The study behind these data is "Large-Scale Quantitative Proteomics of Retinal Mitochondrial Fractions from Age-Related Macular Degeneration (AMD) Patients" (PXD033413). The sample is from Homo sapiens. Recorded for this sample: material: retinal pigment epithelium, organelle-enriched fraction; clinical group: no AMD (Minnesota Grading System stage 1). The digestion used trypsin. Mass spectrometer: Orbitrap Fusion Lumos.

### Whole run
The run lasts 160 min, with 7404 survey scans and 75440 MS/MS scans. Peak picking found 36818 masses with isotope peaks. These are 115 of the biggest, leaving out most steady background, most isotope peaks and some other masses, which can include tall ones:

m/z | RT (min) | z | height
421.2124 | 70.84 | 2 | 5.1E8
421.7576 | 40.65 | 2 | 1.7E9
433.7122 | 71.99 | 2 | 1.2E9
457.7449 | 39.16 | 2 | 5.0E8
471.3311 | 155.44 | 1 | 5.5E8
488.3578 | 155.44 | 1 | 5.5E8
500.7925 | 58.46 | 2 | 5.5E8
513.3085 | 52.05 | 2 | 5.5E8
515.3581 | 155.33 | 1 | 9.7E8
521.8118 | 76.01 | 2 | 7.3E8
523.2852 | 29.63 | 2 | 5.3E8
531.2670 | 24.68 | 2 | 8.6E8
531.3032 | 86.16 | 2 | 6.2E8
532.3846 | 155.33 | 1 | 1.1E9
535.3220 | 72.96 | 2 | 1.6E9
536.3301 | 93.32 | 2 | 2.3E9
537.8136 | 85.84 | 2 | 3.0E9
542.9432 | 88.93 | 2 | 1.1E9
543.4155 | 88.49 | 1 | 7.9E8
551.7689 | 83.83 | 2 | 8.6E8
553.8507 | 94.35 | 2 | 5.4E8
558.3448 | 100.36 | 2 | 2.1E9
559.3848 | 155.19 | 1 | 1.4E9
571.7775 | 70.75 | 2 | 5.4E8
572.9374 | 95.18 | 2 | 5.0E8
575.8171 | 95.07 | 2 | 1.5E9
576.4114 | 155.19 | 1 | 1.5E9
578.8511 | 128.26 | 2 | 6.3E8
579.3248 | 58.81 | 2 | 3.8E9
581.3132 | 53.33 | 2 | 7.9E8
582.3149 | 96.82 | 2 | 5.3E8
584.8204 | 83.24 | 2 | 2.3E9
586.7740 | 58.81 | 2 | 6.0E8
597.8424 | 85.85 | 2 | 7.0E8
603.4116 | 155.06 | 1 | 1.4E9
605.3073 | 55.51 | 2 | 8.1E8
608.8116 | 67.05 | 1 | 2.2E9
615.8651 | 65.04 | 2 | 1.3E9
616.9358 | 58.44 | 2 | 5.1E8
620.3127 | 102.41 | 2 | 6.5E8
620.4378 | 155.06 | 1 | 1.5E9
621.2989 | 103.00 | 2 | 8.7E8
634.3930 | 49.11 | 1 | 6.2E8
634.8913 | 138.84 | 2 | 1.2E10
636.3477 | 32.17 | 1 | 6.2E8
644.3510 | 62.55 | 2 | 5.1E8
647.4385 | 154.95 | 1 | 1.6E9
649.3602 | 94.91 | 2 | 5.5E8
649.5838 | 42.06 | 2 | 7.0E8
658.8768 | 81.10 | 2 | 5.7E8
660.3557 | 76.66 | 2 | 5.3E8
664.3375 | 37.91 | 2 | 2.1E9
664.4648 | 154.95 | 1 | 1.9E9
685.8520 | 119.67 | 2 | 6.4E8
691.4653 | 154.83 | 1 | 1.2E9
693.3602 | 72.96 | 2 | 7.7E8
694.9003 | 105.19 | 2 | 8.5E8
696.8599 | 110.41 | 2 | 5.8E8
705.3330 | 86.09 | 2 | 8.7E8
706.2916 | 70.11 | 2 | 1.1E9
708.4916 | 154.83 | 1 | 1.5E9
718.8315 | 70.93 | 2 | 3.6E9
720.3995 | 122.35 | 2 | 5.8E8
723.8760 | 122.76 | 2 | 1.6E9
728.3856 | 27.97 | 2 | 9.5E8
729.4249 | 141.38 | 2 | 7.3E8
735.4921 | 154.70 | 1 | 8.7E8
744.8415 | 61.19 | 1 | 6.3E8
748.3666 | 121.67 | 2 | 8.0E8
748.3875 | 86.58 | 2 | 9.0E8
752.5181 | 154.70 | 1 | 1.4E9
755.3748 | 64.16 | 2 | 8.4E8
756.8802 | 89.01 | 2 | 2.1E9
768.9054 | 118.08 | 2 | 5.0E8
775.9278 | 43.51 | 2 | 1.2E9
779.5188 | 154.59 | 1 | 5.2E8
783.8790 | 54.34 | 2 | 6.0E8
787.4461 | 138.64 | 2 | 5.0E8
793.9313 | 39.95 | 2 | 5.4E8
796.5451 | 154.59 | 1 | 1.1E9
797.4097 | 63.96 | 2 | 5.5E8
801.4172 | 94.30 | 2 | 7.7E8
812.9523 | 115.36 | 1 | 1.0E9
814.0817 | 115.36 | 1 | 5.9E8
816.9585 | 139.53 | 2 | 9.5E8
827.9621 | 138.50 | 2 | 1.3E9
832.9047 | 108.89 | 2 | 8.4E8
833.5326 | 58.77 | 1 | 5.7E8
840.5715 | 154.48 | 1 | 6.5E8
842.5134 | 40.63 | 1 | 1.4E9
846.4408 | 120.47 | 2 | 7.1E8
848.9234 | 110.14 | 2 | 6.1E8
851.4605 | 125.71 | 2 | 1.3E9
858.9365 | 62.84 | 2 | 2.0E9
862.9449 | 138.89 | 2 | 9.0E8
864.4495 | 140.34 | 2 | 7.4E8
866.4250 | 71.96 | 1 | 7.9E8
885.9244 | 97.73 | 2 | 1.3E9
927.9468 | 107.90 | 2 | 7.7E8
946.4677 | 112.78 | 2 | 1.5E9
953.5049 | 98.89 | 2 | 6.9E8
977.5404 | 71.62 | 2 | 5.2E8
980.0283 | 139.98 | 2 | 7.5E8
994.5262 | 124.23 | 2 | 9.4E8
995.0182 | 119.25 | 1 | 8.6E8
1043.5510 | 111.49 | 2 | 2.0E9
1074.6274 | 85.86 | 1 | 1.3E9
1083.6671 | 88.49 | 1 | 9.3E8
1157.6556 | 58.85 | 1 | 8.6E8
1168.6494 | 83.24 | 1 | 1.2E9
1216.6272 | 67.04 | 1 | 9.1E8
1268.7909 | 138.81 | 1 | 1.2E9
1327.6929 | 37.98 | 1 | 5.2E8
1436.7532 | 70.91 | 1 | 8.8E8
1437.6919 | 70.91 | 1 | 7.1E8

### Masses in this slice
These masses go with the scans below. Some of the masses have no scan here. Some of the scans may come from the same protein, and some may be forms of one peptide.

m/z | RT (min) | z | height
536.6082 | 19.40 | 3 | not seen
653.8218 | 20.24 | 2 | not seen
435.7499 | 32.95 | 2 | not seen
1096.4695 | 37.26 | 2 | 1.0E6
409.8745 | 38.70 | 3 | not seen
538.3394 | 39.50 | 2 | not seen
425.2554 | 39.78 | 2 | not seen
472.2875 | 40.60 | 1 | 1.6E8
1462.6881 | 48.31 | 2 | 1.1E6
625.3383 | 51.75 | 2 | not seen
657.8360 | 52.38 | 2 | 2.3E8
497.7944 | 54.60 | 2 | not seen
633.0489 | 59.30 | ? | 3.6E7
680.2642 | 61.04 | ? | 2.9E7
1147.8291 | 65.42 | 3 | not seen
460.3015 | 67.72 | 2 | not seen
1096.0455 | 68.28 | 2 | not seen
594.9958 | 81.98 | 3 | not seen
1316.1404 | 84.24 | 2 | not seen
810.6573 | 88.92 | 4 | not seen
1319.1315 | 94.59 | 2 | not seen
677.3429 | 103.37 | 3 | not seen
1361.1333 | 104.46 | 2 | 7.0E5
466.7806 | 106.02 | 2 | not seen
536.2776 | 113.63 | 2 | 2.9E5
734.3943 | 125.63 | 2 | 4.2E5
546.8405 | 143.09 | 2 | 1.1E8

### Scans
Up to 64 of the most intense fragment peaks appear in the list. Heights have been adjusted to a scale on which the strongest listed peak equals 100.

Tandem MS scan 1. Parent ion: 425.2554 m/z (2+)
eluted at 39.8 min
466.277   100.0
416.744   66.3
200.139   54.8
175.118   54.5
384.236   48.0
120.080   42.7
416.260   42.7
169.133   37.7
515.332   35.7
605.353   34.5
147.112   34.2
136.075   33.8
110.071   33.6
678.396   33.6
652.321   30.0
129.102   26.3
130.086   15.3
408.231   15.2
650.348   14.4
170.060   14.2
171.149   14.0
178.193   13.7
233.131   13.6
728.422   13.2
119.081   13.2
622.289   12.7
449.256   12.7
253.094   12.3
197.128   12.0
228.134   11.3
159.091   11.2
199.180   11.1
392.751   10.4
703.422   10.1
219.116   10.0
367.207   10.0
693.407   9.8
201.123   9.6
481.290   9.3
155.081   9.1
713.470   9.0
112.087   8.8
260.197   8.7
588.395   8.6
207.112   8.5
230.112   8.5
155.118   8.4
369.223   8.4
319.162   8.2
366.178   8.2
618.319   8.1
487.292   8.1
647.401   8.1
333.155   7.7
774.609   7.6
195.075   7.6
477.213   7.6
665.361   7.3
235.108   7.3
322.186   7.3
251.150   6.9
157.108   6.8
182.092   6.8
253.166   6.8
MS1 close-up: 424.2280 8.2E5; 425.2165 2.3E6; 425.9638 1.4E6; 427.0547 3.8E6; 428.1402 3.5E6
Fragment annotation: y1+ +R = 175.118; y3+ +PP = 369.223; y4+ +P = 466.277; b2+ +NI = 228.134; b3+ +R = 384.236; b4+ +P = 481.290; y1-H2O+ = 157.108; y4-NH3+ = 449.256; y5-NH3+ = 605.353; b3-NH3+ = 367.207; a2+ = 200.139; precursor-NH3++ = 416.744; imm(R-NH3) = 112.087
Ranked matches: {"NIRPPPR": "likely, 80%"}
Source protein: NADH dehydrogenase [ubiquinone] iron-sulfur protein 2, mitochondrial (NDUFS2, O75306), if the peptide is right

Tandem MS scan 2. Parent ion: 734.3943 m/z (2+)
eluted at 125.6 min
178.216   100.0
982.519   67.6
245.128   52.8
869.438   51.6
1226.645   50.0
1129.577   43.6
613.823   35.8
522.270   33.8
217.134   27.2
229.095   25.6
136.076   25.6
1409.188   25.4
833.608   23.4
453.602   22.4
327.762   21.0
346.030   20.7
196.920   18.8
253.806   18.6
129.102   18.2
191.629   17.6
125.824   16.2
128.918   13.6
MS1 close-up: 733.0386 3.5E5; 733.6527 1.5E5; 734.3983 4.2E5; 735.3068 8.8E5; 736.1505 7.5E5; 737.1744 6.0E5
Fragment annotation: y7+ = 869.438; y8+ +L = 982.519; y9+ +F = 1129.577; y10+ +P = 1226.645; y10++ = 613.823; imm(Y) = 136.076
Ranked matches: {"AGIPFLTTDLTYR": "very likely, 90%"}
Source protein: Transmembrane protein 126A (TMEM126A, Q9H061)

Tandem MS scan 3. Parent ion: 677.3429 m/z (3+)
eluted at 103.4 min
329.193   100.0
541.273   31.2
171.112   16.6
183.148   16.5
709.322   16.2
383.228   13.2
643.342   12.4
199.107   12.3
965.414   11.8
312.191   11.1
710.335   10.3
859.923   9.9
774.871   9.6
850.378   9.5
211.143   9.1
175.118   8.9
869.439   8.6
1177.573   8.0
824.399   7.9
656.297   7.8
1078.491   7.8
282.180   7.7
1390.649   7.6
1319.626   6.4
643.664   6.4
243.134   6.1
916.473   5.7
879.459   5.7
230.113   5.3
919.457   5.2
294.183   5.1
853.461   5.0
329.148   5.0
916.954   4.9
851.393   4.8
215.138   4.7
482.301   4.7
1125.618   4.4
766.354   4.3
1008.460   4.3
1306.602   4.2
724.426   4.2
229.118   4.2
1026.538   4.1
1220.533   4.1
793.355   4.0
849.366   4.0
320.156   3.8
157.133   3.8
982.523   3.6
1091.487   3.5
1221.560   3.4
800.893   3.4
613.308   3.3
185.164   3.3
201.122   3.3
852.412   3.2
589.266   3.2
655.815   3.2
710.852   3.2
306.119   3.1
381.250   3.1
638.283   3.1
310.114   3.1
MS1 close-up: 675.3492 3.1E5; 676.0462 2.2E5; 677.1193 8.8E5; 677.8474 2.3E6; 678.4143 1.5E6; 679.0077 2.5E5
Fragment annotation: y1+ +R = 175.118; y3+ +PG = 329.193; y5+ +PD = 541.273; y6+ +D = 656.297; y7+ +H = 793.355; y8+ +G = 850.378; y9+ +D = 965.414; y10+ +L = 1078.491; y11+ +V = 1177.573; y12+ +E = 1306.602; y13++ +L = 710.335; y14++ +E = 774.871; y15++ +V = 824.399; y16++ +A = 859.923; y17++ +L = 916.473; y18+++ +P = 643.664; b2+ +TP = 199.107; b3+ +L = 312.191; b4+ +A = 383.228; b5+ +V = 482.301; b7+ +EL = 724.426; b8+ +E = 853.461; y6-H2O+ = 638.283; y14-NH3++ = 766.354; y16-NH3++ = 851.393; b3-H2O+ = 294.183; b18-H2O++ = 919.457; a2+ = 171.112; int. PL-CO = 183.148; int. VE-CO = 201.122; int. PL = 211.143; int. EL-CO = 215.138; int. VE = 229.118; int. EL = 243.134; int. PLA = 282.180; int. DGH = 310.114; int. PLAV = 381.250
Ranked matches: {"TPLAVELEVLDGHDPDPGR": "near certain, 99%"}
Source protein: Acyl-coenzyme A thioesterase 1 (ACOT1, Q86TX2) (or a close relative)

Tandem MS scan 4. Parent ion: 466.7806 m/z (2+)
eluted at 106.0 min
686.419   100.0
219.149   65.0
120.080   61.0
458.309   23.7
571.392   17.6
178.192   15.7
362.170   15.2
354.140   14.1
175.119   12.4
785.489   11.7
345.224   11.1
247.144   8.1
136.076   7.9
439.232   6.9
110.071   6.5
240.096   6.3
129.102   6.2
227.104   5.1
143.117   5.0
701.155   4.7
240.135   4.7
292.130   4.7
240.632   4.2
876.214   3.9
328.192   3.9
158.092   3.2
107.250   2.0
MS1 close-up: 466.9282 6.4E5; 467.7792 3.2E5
Fragment annotation: y1+ +R = 175.119; y3+ +GL = 345.224; y4+ +L = 458.309; y5+ +I = 571.392; y6+ +D = 686.419; y7+ +V = 785.489; b2+ +FV = 247.144; b3+ +D = 362.170; y1-NH3+ = 158.092; a2+ = 219.149; imm(F) = 120.080
Ranked matches: {"FVDILGLR": "very likely, 85%"}

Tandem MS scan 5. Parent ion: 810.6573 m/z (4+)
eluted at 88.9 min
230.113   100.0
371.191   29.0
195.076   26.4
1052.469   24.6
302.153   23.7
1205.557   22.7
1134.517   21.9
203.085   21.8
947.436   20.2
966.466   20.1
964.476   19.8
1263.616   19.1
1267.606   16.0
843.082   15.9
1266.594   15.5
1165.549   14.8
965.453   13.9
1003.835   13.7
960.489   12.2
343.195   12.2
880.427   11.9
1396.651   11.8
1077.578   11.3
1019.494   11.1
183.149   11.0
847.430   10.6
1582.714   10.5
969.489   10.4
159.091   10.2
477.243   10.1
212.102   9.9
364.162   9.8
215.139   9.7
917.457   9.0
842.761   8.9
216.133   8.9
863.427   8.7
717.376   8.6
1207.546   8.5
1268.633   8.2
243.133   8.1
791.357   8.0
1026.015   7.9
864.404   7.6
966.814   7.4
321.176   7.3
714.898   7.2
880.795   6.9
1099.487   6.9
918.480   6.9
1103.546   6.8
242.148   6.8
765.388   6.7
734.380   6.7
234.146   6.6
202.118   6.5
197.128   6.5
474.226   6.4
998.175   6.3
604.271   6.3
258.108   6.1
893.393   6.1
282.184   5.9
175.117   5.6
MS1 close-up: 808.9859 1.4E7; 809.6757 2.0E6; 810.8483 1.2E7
Fragment annotation: no ion series assigned
Ranked matches: no peptide assigned

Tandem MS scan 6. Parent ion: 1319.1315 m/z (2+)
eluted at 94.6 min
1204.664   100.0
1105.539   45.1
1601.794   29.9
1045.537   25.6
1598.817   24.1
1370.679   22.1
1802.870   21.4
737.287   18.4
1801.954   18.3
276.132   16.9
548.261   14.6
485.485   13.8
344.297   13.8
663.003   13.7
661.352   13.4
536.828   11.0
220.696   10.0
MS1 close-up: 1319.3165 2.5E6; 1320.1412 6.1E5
Fragment annotation: y5+ = 548.261; y6+ +L = 661.352; y10+ = 1045.537; y13+ +HST = 1370.679; b6+ = 737.287
Ranked matches: {"SDFQC(+57.02)VVGFGGIHSTPSTVLSDQAK": "toss-up, 60%"}
Source protein: Kelch-like protein 22 (KLHL22, Q53GT1), if the peptide is right

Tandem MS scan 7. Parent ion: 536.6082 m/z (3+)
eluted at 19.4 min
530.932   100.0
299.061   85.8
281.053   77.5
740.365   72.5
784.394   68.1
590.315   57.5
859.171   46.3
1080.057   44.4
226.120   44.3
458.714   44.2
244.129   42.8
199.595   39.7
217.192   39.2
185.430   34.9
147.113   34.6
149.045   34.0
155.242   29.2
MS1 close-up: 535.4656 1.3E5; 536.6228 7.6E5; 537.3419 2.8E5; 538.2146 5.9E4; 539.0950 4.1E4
Fragment annotation: y1+ +K = 147.113; y5+ = 590.315; y7+ +GH = 784.394; y13++ = 740.365; b2+ +KD = 244.129; b2-H2O+ = 226.120; precursor-NH3+++ = 530.932
Ranked matches: {"KDKDSIHGHSQLDK": "very likely, 90%"}
Source protein: OTU domain-containing protein 4 (OTUD4, Q01804)

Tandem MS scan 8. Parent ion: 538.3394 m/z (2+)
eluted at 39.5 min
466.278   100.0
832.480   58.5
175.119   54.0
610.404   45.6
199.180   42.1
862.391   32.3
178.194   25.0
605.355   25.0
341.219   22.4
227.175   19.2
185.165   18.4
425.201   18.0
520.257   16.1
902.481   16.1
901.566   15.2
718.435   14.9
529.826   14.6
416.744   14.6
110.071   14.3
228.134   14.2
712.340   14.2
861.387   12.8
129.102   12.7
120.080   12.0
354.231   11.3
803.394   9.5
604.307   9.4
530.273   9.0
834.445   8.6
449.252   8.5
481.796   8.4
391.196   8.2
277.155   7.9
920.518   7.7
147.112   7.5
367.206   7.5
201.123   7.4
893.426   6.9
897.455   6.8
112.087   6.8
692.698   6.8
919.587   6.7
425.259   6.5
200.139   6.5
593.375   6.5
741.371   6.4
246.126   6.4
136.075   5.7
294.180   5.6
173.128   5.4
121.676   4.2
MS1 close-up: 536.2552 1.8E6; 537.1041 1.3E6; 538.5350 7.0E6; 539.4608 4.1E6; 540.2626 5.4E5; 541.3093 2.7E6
Fragment annotation: y1+ +R = 175.119; y4+ +PPP = 466.278; y7++ +NIR = 425.259; y8++ +L = 481.796; b2+ +LL = 227.175; b3+ +N = 341.219; b5+ +IR = 610.404; b6++ +P = 354.231; b8+ +PP = 901.566; y4-NH3+ = 449.252; y5-NH3+ = 605.355; y6-NH3+ = 718.435; y7-NH3+ = 832.480; y7-NH3++ = 416.744; b5-NH3+ = 593.375; a2+ = 199.180; precursor-NH3++ = 529.826; int. LN-CO = 200.139; int. LN = 228.134; imm(R-NH3) = 112.087
Ranked matches: {"LLNIRPPPR": "near certain, 99%"}
Source protein: NADH dehydrogenase [ubiquinone] iron-sulfur protein 2, mitochondrial (NDUFS2, O75306)

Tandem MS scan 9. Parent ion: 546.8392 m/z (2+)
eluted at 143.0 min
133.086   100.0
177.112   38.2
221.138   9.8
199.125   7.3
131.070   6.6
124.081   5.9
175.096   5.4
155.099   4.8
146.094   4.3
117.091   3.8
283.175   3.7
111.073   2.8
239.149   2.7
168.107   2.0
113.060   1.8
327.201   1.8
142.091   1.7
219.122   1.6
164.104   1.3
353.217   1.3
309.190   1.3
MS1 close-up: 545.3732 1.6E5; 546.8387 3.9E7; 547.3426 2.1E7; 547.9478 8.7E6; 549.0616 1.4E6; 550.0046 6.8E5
Fragment annotation: no ion series assigned
Ranked matches: {"KAKISAVAFR selected as M+2": "toss-up, 50%"}
Source protein: Protein zyg-11 homolog B (ZYG11B, Q9C0D3), if the peptide is right

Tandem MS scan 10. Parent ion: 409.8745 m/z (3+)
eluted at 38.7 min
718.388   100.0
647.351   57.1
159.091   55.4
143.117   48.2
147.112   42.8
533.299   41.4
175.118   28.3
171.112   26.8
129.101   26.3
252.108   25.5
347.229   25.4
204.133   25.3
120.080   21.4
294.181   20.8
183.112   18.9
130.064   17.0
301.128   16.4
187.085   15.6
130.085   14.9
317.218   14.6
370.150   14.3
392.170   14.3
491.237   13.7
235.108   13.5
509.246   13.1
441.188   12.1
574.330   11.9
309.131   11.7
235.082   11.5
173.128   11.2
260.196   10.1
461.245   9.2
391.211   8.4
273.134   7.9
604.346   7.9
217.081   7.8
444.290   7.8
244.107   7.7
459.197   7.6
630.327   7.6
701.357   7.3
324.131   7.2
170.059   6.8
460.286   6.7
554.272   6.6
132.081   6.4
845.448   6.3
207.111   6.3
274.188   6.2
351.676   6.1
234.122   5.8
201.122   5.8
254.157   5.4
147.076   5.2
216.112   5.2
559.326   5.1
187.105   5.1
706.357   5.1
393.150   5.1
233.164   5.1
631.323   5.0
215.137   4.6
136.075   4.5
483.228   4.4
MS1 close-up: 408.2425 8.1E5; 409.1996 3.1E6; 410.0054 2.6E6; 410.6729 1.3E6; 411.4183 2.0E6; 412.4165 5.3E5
Fragment annotation: y1+ +K = 147.112; y2+ +G = 204.133; y3+ +I = 317.218; y5+ +SE = 533.299; b2+ +NH = 252.108; b3+ +G = 309.131; b5+ +TV = 509.246; y1-H2O+ = 129.101; y1-NH3+ = 130.085; y2-NH3+ = 187.105; y6-H2O+ = 701.357; y6-NH3++ = 351.676; b2-NH3+ = 235.082; b4-H2O+ = 392.170; b4-NH3+ = 393.150; b5-H2O+ = 491.237; imm(W) = 159.091
Ranked matches: {"NHGTVWSEIGK": "near certain, 99%"}
Source protein: Cytochrome P450 20A1 (CYP20A1, Q6UW02)

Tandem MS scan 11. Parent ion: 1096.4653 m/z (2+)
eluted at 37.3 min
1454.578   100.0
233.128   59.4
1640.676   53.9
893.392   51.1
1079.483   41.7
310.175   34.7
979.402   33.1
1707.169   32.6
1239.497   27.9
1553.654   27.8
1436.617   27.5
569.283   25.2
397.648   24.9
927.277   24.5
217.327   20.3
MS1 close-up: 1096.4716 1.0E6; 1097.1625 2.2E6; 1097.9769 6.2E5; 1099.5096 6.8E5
Fragment annotation: y2+ +YK = 310.175; y7+ = 893.392; y9+ +GE = 1079.483; y10+ +C(+57.02) = 1239.497; y12+ +TN = 1454.578; y13+ +V = 1553.654; y14+ +S = 1640.676; y17++ +GPY = 979.402; b13+ = 1436.617
Ranked matches: {"AYGPYSVTNC(+57.02)GEHDTTEYK": "near certain, 99%"}
Source protein: Tyrosine-protein phosphatase non-receptor type 6 (PTPN6, P29350)

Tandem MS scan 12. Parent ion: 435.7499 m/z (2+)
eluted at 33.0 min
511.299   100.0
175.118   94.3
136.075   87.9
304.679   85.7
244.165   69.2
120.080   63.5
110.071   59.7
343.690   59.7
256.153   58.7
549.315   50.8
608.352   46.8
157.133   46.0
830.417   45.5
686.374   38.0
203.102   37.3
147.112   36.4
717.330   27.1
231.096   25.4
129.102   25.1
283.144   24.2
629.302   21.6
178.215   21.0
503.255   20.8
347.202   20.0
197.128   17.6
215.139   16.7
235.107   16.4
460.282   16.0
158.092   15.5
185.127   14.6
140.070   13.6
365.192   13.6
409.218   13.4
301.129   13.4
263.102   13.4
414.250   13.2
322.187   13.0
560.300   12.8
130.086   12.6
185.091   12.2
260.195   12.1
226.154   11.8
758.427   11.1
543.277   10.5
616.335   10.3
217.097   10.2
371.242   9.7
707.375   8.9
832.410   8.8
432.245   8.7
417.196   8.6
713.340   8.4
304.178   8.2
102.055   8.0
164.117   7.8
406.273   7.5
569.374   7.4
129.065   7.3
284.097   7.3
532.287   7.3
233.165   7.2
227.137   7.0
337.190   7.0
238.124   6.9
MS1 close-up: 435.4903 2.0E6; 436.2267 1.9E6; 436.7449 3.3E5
Fragment annotation: y1+ +R = 175.118; y5+ = 686.374; y5++ = 343.690; b2+ +AI = 185.127; b3+ +H = 322.187; b5+ +NI = 549.315; y1-NH3+ = 158.092; b3-H2O+ = 304.178; b5-NH3+ = 532.287; a2+ = 157.133; int. IHN = 365.192; imm(H) = 110.071; imm(F) = 120.080
Ranked matches: {"AIHNIFR": "very likely, 90%"}
Source protein: DCC-interacting protein 13-beta (APPL2, Q8NEU8) (or a close relative)

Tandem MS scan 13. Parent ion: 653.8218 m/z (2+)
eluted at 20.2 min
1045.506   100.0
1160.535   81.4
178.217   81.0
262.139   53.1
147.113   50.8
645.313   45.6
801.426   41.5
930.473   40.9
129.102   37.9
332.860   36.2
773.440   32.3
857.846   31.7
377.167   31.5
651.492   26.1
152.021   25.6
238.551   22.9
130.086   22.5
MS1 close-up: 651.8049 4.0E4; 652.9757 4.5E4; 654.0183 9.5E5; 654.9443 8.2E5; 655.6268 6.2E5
Fragment annotation: y1+ +K = 147.113; y2+ +D = 262.139; y3+ +D = 377.167; b8+ = 930.473; b9+ +D = 1045.506; b10+ +D = 1160.535; y1-H2O+ = 129.102; y1-NH3+ = 130.086; precursor-NH3++ = 645.313
Ranked matches: {"HLNHLDISDDK": "very likely, 90%"}
Source protein: Protein zyg-11 homolog B (ZYG11B, Q9C0D3)

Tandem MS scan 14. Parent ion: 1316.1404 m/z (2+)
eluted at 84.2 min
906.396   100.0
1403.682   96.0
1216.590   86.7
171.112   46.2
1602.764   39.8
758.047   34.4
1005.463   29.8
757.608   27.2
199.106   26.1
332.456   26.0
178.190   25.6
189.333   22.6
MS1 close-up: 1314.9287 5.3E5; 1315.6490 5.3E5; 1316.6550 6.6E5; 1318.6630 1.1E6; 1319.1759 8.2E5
Fragment annotation: y8+ = 906.396; y9+ +V = 1005.463; y13+ = 1403.682; y15+ +AQ = 1602.764; y23++ = 1216.590; b2+ +TP = 199.106; a2+ = 171.112
Ranked matches: {"TPPPSYNSALAQPVTTVPSMGETER selected as M+1": "toss-up, 60%"}
Source protein: UV radiation resistance-associated gene protein (UVRAG, Q9P2Y5), if the peptide is right

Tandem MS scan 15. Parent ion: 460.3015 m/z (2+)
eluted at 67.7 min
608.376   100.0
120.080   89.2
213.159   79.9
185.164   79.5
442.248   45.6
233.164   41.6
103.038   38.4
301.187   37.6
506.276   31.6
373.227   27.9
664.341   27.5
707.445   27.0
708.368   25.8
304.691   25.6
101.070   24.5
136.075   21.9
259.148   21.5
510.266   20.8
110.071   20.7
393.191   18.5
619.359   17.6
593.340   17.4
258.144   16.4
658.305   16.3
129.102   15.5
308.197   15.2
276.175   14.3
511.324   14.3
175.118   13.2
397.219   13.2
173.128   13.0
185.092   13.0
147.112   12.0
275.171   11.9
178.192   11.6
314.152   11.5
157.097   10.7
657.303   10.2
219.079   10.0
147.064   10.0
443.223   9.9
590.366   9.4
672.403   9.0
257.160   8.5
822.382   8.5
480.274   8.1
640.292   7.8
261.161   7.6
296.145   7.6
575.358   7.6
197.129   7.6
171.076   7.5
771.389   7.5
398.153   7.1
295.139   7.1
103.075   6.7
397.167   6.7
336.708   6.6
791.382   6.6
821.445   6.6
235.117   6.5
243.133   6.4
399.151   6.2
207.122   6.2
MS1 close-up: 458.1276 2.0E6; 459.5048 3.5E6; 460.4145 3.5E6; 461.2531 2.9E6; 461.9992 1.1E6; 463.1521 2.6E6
Fragment annotation: y1+ +K = 147.112; y3+ +PG = 301.187; y5+ +PL = 511.324; y6+ +P = 608.376; y6++ = 304.691; y7+ +V = 707.445; b2+ +IV = 213.159; y1-H2O+ = 129.102; a2+ = 185.164; int. PPL = 308.197
Ranked matches: {"IVVPPLPGK": "near certain, 99%"}
Source protein: Sorting nexin-12 (SNX12, Q9UMY4)

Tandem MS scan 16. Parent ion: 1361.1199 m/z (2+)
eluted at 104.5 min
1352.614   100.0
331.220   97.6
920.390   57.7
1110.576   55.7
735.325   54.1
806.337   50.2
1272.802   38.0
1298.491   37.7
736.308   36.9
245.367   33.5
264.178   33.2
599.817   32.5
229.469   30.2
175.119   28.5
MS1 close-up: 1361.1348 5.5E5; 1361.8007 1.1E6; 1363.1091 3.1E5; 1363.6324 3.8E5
Fragment annotation: y1+ +R = 175.119; y2+ +R = 331.220; y5+ +C(+57.02)ED = 735.325; y13++ = 806.337; y15++ +LD = 920.390; b12+ = 1110.576; precursor-NH3++ = 1352.614
Ranked matches: {"GAVAGGLIQDLDNC(+57.02)SVMAVDC(+57.02)EDRR": "toss-up, 60%"}
Source protein: DCC-interacting protein 13-beta (APPL2, Q8NEU8), if the peptide is right

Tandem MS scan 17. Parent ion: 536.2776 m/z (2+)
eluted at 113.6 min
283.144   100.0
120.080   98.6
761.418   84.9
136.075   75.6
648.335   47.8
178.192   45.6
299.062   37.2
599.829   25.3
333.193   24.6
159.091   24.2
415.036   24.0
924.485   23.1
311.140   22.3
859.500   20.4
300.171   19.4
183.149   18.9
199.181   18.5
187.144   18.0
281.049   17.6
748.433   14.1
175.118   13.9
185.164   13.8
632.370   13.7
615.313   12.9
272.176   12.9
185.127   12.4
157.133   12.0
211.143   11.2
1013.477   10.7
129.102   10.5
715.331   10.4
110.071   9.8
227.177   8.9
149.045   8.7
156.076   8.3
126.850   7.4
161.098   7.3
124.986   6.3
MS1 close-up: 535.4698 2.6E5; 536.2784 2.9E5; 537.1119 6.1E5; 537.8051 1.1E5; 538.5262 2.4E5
Fragment annotation: y2+ +WK = 333.193; y5+ +SDL = 648.335; y6+ +I = 761.418; y7+ +Y = 924.485; b2+ +FY = 311.140; y1-H2O+ = 129.102; a2+ = 283.144; int. LW-CO = 272.176; int. LW = 300.171; imm(F) = 120.080; imm(Y) = 136.075; imm(W) = 159.091
Ranked matches: {"FYISDLWK": "near certain, 98%"}
Source protein: ATP synthase subunit C lysine N-methyltransferase (ATPSCKMT, Q6P4H8)

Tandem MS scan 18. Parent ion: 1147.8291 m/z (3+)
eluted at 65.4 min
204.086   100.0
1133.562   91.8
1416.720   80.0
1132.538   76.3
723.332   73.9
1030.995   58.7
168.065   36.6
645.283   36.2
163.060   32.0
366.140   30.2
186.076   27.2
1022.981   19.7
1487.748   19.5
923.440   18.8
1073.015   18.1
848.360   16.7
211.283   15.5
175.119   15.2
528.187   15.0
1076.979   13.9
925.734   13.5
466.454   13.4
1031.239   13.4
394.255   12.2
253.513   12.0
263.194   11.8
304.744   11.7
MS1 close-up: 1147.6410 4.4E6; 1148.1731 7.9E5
Fragment annotation: y1+ +R = 175.119; y6+ = 723.332; y8+ +SL = 923.440; y12+ = 1416.720; y13+ +A = 1487.748; b6+ = 645.283; oxonium HexNAc-2H2O = 168.065; oxonium HexNAc-H2O = 186.076; oxonium HexNAc = 204.086; oxonium HexHexNAc = 366.140; oxonium Hex2HexNAc = 528.187; Y0++ = 1030.995; Y1++ = 1132.538
Ranked matches: {"N(+1378.48)ESDKAPWPLSLPGC(+57.02)PHR selected as M+2": "very likely, 90%"}
Source protein: Lysosomal acid phosphatase (ACP2, P11117)

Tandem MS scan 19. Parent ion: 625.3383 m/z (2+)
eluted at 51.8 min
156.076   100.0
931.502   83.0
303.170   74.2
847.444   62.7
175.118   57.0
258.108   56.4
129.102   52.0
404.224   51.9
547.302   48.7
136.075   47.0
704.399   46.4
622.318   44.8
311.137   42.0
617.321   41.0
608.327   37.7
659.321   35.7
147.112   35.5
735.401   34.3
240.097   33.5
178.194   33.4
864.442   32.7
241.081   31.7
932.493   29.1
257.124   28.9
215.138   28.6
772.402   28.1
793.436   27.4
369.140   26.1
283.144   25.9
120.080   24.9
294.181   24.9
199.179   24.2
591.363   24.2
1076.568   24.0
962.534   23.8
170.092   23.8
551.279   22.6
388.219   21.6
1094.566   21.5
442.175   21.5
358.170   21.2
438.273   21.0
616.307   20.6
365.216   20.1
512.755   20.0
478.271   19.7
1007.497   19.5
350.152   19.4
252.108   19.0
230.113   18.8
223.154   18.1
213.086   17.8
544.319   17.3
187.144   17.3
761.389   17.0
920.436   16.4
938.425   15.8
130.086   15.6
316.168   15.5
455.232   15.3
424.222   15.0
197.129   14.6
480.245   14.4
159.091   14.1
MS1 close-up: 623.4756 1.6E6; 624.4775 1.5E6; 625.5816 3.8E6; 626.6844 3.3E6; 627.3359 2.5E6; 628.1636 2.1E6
Fragment annotation: y1+ +H = 156.076; y2+ +T = 257.124; y3+ +T = 358.170; y6+ +MAV = 659.321; y7+ +I = 772.402; y8++ +H = 455.232; b4+ = 478.271; b5+ +I = 591.363; b7+ +MA = 793.436; b7-H2O++ = 388.219; a2+ = 199.179; int. IMA = 316.168
Ranked matches: {"LLNHIMAVTTH": "near certain, 99%"}
Source protein: NADH dehydrogenase [ubiquinone] iron-sulfur protein 2, mitochondrial (NDUFS2, O75306)

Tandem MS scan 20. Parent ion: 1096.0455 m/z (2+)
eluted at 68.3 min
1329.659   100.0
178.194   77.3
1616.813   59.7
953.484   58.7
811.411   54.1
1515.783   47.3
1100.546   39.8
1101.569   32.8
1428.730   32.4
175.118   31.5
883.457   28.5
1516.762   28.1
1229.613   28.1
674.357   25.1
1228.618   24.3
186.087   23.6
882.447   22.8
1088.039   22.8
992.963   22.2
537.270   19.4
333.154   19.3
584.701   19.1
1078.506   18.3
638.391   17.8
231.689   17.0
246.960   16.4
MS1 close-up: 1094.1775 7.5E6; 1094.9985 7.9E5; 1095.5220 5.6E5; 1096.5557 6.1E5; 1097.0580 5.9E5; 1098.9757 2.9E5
Fragment annotation: y1+ +R = 175.118; y5+ = 674.357; y6+ +H = 811.411; y7+ +A = 882.447; y8+ +A = 953.484; y9+ +F = 1100.546; y10+ +Q = 1228.618; y11+ +T = 1329.659; y12+ +V = 1428.730; y13+ +S = 1515.783; y14+ +T = 1616.813; b2+ +AN = 186.087; b3+ +F = 333.154; y10+ iso1 = 1229.613
Ranked matches: {"ANFELTSVTQFAAHQENKR": "near certain, 99%"}
Source protein: DCC-interacting protein 13-beta (APPL2, Q8NEU8)

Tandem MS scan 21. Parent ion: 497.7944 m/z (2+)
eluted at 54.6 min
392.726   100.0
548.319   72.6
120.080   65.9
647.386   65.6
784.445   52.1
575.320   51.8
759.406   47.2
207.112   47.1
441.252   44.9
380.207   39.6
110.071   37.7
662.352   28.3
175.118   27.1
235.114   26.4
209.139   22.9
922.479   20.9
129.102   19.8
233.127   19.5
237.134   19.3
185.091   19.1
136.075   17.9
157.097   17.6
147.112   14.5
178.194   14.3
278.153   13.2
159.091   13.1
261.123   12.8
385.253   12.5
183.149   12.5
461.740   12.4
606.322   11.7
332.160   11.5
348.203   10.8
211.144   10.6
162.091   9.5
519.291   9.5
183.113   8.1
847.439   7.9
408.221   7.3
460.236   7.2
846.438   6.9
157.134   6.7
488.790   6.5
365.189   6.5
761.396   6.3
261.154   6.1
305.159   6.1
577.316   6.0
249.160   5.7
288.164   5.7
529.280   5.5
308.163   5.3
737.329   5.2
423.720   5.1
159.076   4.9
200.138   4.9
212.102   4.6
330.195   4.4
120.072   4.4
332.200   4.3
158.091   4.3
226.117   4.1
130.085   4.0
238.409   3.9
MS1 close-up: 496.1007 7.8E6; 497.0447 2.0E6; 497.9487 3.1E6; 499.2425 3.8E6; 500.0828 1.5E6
Fragment annotation: y1+ +R = 175.118; y3+ +PI = 385.253; y4+ +Y = 548.319; y5+ +V = 647.386; y6+ +H = 784.445; y6++ = 392.726; y7++ +P = 441.252; b2+ +LP = 211.144; b3+ +H = 348.203; y1-NH3+ = 158.091; b3-H2O+ = 330.195; a2+ = 183.149; precursor-H2O++ = 488.790; int. HV-CO = 209.139; int. YP-CO = 233.127; int. HV = 237.134; int. YP = 261.123; imm(H) = 110.071; imm(Y) = 136.075
Ranked matches: {"LPHVYPIR": "near certain, 99%"}
Source protein: Long-chain fatty acid transport protein 1 (SLC27A1, Q6PCB7)

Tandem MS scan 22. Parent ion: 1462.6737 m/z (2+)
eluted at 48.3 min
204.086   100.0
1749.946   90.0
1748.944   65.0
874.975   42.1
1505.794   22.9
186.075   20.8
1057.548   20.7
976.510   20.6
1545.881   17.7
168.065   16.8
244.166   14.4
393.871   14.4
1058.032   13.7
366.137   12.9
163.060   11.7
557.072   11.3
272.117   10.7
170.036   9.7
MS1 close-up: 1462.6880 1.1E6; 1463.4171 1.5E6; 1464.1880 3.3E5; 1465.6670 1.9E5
Fragment annotation: no ion series assigned
Ranked matches: none found

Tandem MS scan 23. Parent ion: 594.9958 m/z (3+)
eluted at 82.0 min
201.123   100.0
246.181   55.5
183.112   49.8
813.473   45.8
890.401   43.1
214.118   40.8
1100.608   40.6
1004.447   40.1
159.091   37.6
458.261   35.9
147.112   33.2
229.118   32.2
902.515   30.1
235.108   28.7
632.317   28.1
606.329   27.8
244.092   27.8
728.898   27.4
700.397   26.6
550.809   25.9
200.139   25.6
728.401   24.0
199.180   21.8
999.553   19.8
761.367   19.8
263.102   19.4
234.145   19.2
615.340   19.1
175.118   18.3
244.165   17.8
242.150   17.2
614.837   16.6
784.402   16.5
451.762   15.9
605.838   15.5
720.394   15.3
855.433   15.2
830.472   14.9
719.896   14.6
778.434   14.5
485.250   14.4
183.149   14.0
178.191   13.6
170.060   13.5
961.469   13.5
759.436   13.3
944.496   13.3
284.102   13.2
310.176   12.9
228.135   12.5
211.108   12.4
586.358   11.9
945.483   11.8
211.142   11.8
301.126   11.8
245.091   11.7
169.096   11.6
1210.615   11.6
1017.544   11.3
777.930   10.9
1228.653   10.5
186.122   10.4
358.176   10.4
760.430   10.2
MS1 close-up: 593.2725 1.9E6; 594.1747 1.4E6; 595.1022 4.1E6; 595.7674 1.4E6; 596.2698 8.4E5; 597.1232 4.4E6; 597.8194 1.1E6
Fragment annotation: y1+ +K = 147.112; y2+ +V = 246.181; y4+ +PD = 458.261; y5+ +K = 586.358; y6+ +N = 700.397; y7+ +I = 813.473; y8+ +W = 999.553; y9+ +T = 1100.608; y9++ = 550.809; y10+ +Q = 1228.653; y10++ = 614.837; y12++ +NI = 728.401; y13++ +V = 777.930; b2+ +EV = 229.118; y10-H2O++ = 605.838; y10-NH3++ = 606.329; y12-NH3++ = 719.896; b2-H2O+ = 211.108; b3-H2O+ = 310.176; a2+ = 201.123; int. VN-CO = 186.122; int. NI-CO = 200.139; int. VN = 214.118; int. NI = 228.135; int. IQ = 242.150; imm(W) = 159.091; y10++ iso1 = 615.340; y12-NH3++ iso1 = 720.394; y12++ iso1 = 728.898; y13++ iso1 = 778.434
Ranked matches: {"EVVNIQTWINKPDVK": "near certain, 99%"}
Source protein: TBC1 domain family member 23 (TBC1D23, Q9NUY8)
Likely co-fragmented peptide: WNEEFYFR [z=2] - y1+ = 175.118; b2+ = 301.126; y3+ = 485.250; y4+ = 632.317; y6+ = 890.401; y7+ = 1004.447

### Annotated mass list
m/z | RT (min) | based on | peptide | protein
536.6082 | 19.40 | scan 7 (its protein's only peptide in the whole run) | KDKDSIHGHSQLDK | OTUD4 (rests on one peptide)
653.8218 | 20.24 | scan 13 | HLNHLDISDDK | ZYG11B
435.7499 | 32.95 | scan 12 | AIHNIFR | APPL2 (or a close relative)
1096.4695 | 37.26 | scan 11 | AYGPYSVTNC(+57.02)GEHDTTEYK | PTPN6
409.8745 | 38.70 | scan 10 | NHGTVWSEIGK | CYP20A1
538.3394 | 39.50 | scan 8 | LLNIRPPPR | NDUFS2
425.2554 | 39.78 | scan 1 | NIRPPPR (uncertain) | NDUFS2, if the peptide is right
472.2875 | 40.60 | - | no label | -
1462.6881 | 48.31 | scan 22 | no label | -
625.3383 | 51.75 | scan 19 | LLNHIMAVTTH | NDUFS2
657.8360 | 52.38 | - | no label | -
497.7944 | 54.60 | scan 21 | LPHVYPIR | SLC27A1
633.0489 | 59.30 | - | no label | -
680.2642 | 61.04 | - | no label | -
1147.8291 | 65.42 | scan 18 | N(+1378.48)ESDKAPWPLSLPGC(+57.02)PHR selected as M+2 | ACP2
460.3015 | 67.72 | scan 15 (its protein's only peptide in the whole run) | IVVPPLPGK | SNX12 (rests on one peptide)
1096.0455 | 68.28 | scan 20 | ANFELTSVTQFAAHQENKR | APPL2
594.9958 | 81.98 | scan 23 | EVVNIQTWINKPDVK | TBC1D23
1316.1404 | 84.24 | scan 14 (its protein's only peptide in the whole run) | TPPPSYNSALAQPVTTVPSMGETER selected as M+1 (uncertain) | UVRAG, if the peptide is right (rests on one peptide)
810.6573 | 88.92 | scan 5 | no label | -
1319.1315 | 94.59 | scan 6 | SDFQC(+57.02)VVGFGGIHSTPSTVLSDQAK (uncertain) | KLHL22, if the peptide is right
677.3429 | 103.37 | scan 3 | TPLAVELEVLDGHDPDPGR | ACOT1 (or a close relative)
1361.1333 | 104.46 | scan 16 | GAVAGGLIQDLDNC(+57.02)SVMAVDC(+57.02)EDRR (uncertain) | APPL2, if the peptide is right
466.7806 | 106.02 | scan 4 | FVDILGLR | -
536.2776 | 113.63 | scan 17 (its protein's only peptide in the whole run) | FYISDLWK | ATPSCKMT (rests on one peptide)
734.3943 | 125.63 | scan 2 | AGIPFLTTDLTYR | TMEM126A
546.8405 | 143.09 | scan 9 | KAKISAVAFR selected as M+2 (uncertain) | ZYG11B, if the peptide is right

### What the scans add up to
- Scans 8 and 19: 2 peptides of NADH dehydrogenase [ubiquinone] iron-sulfur protein 2, mitochondrial (NDUFS2, O75306). These scans cover residues 158-166 and 180-190 of its 463 residues. Scan 1 may belong here too.
- Scans 12 and 20: 2 peptides of DCC-interacting protein 13-beta (APPL2, Q8NEU8). These scans cover residues 525-531 and 556-574 of its 664 residues. 1 of the peptides could also come from a close relative. Scan 16 may belong here too.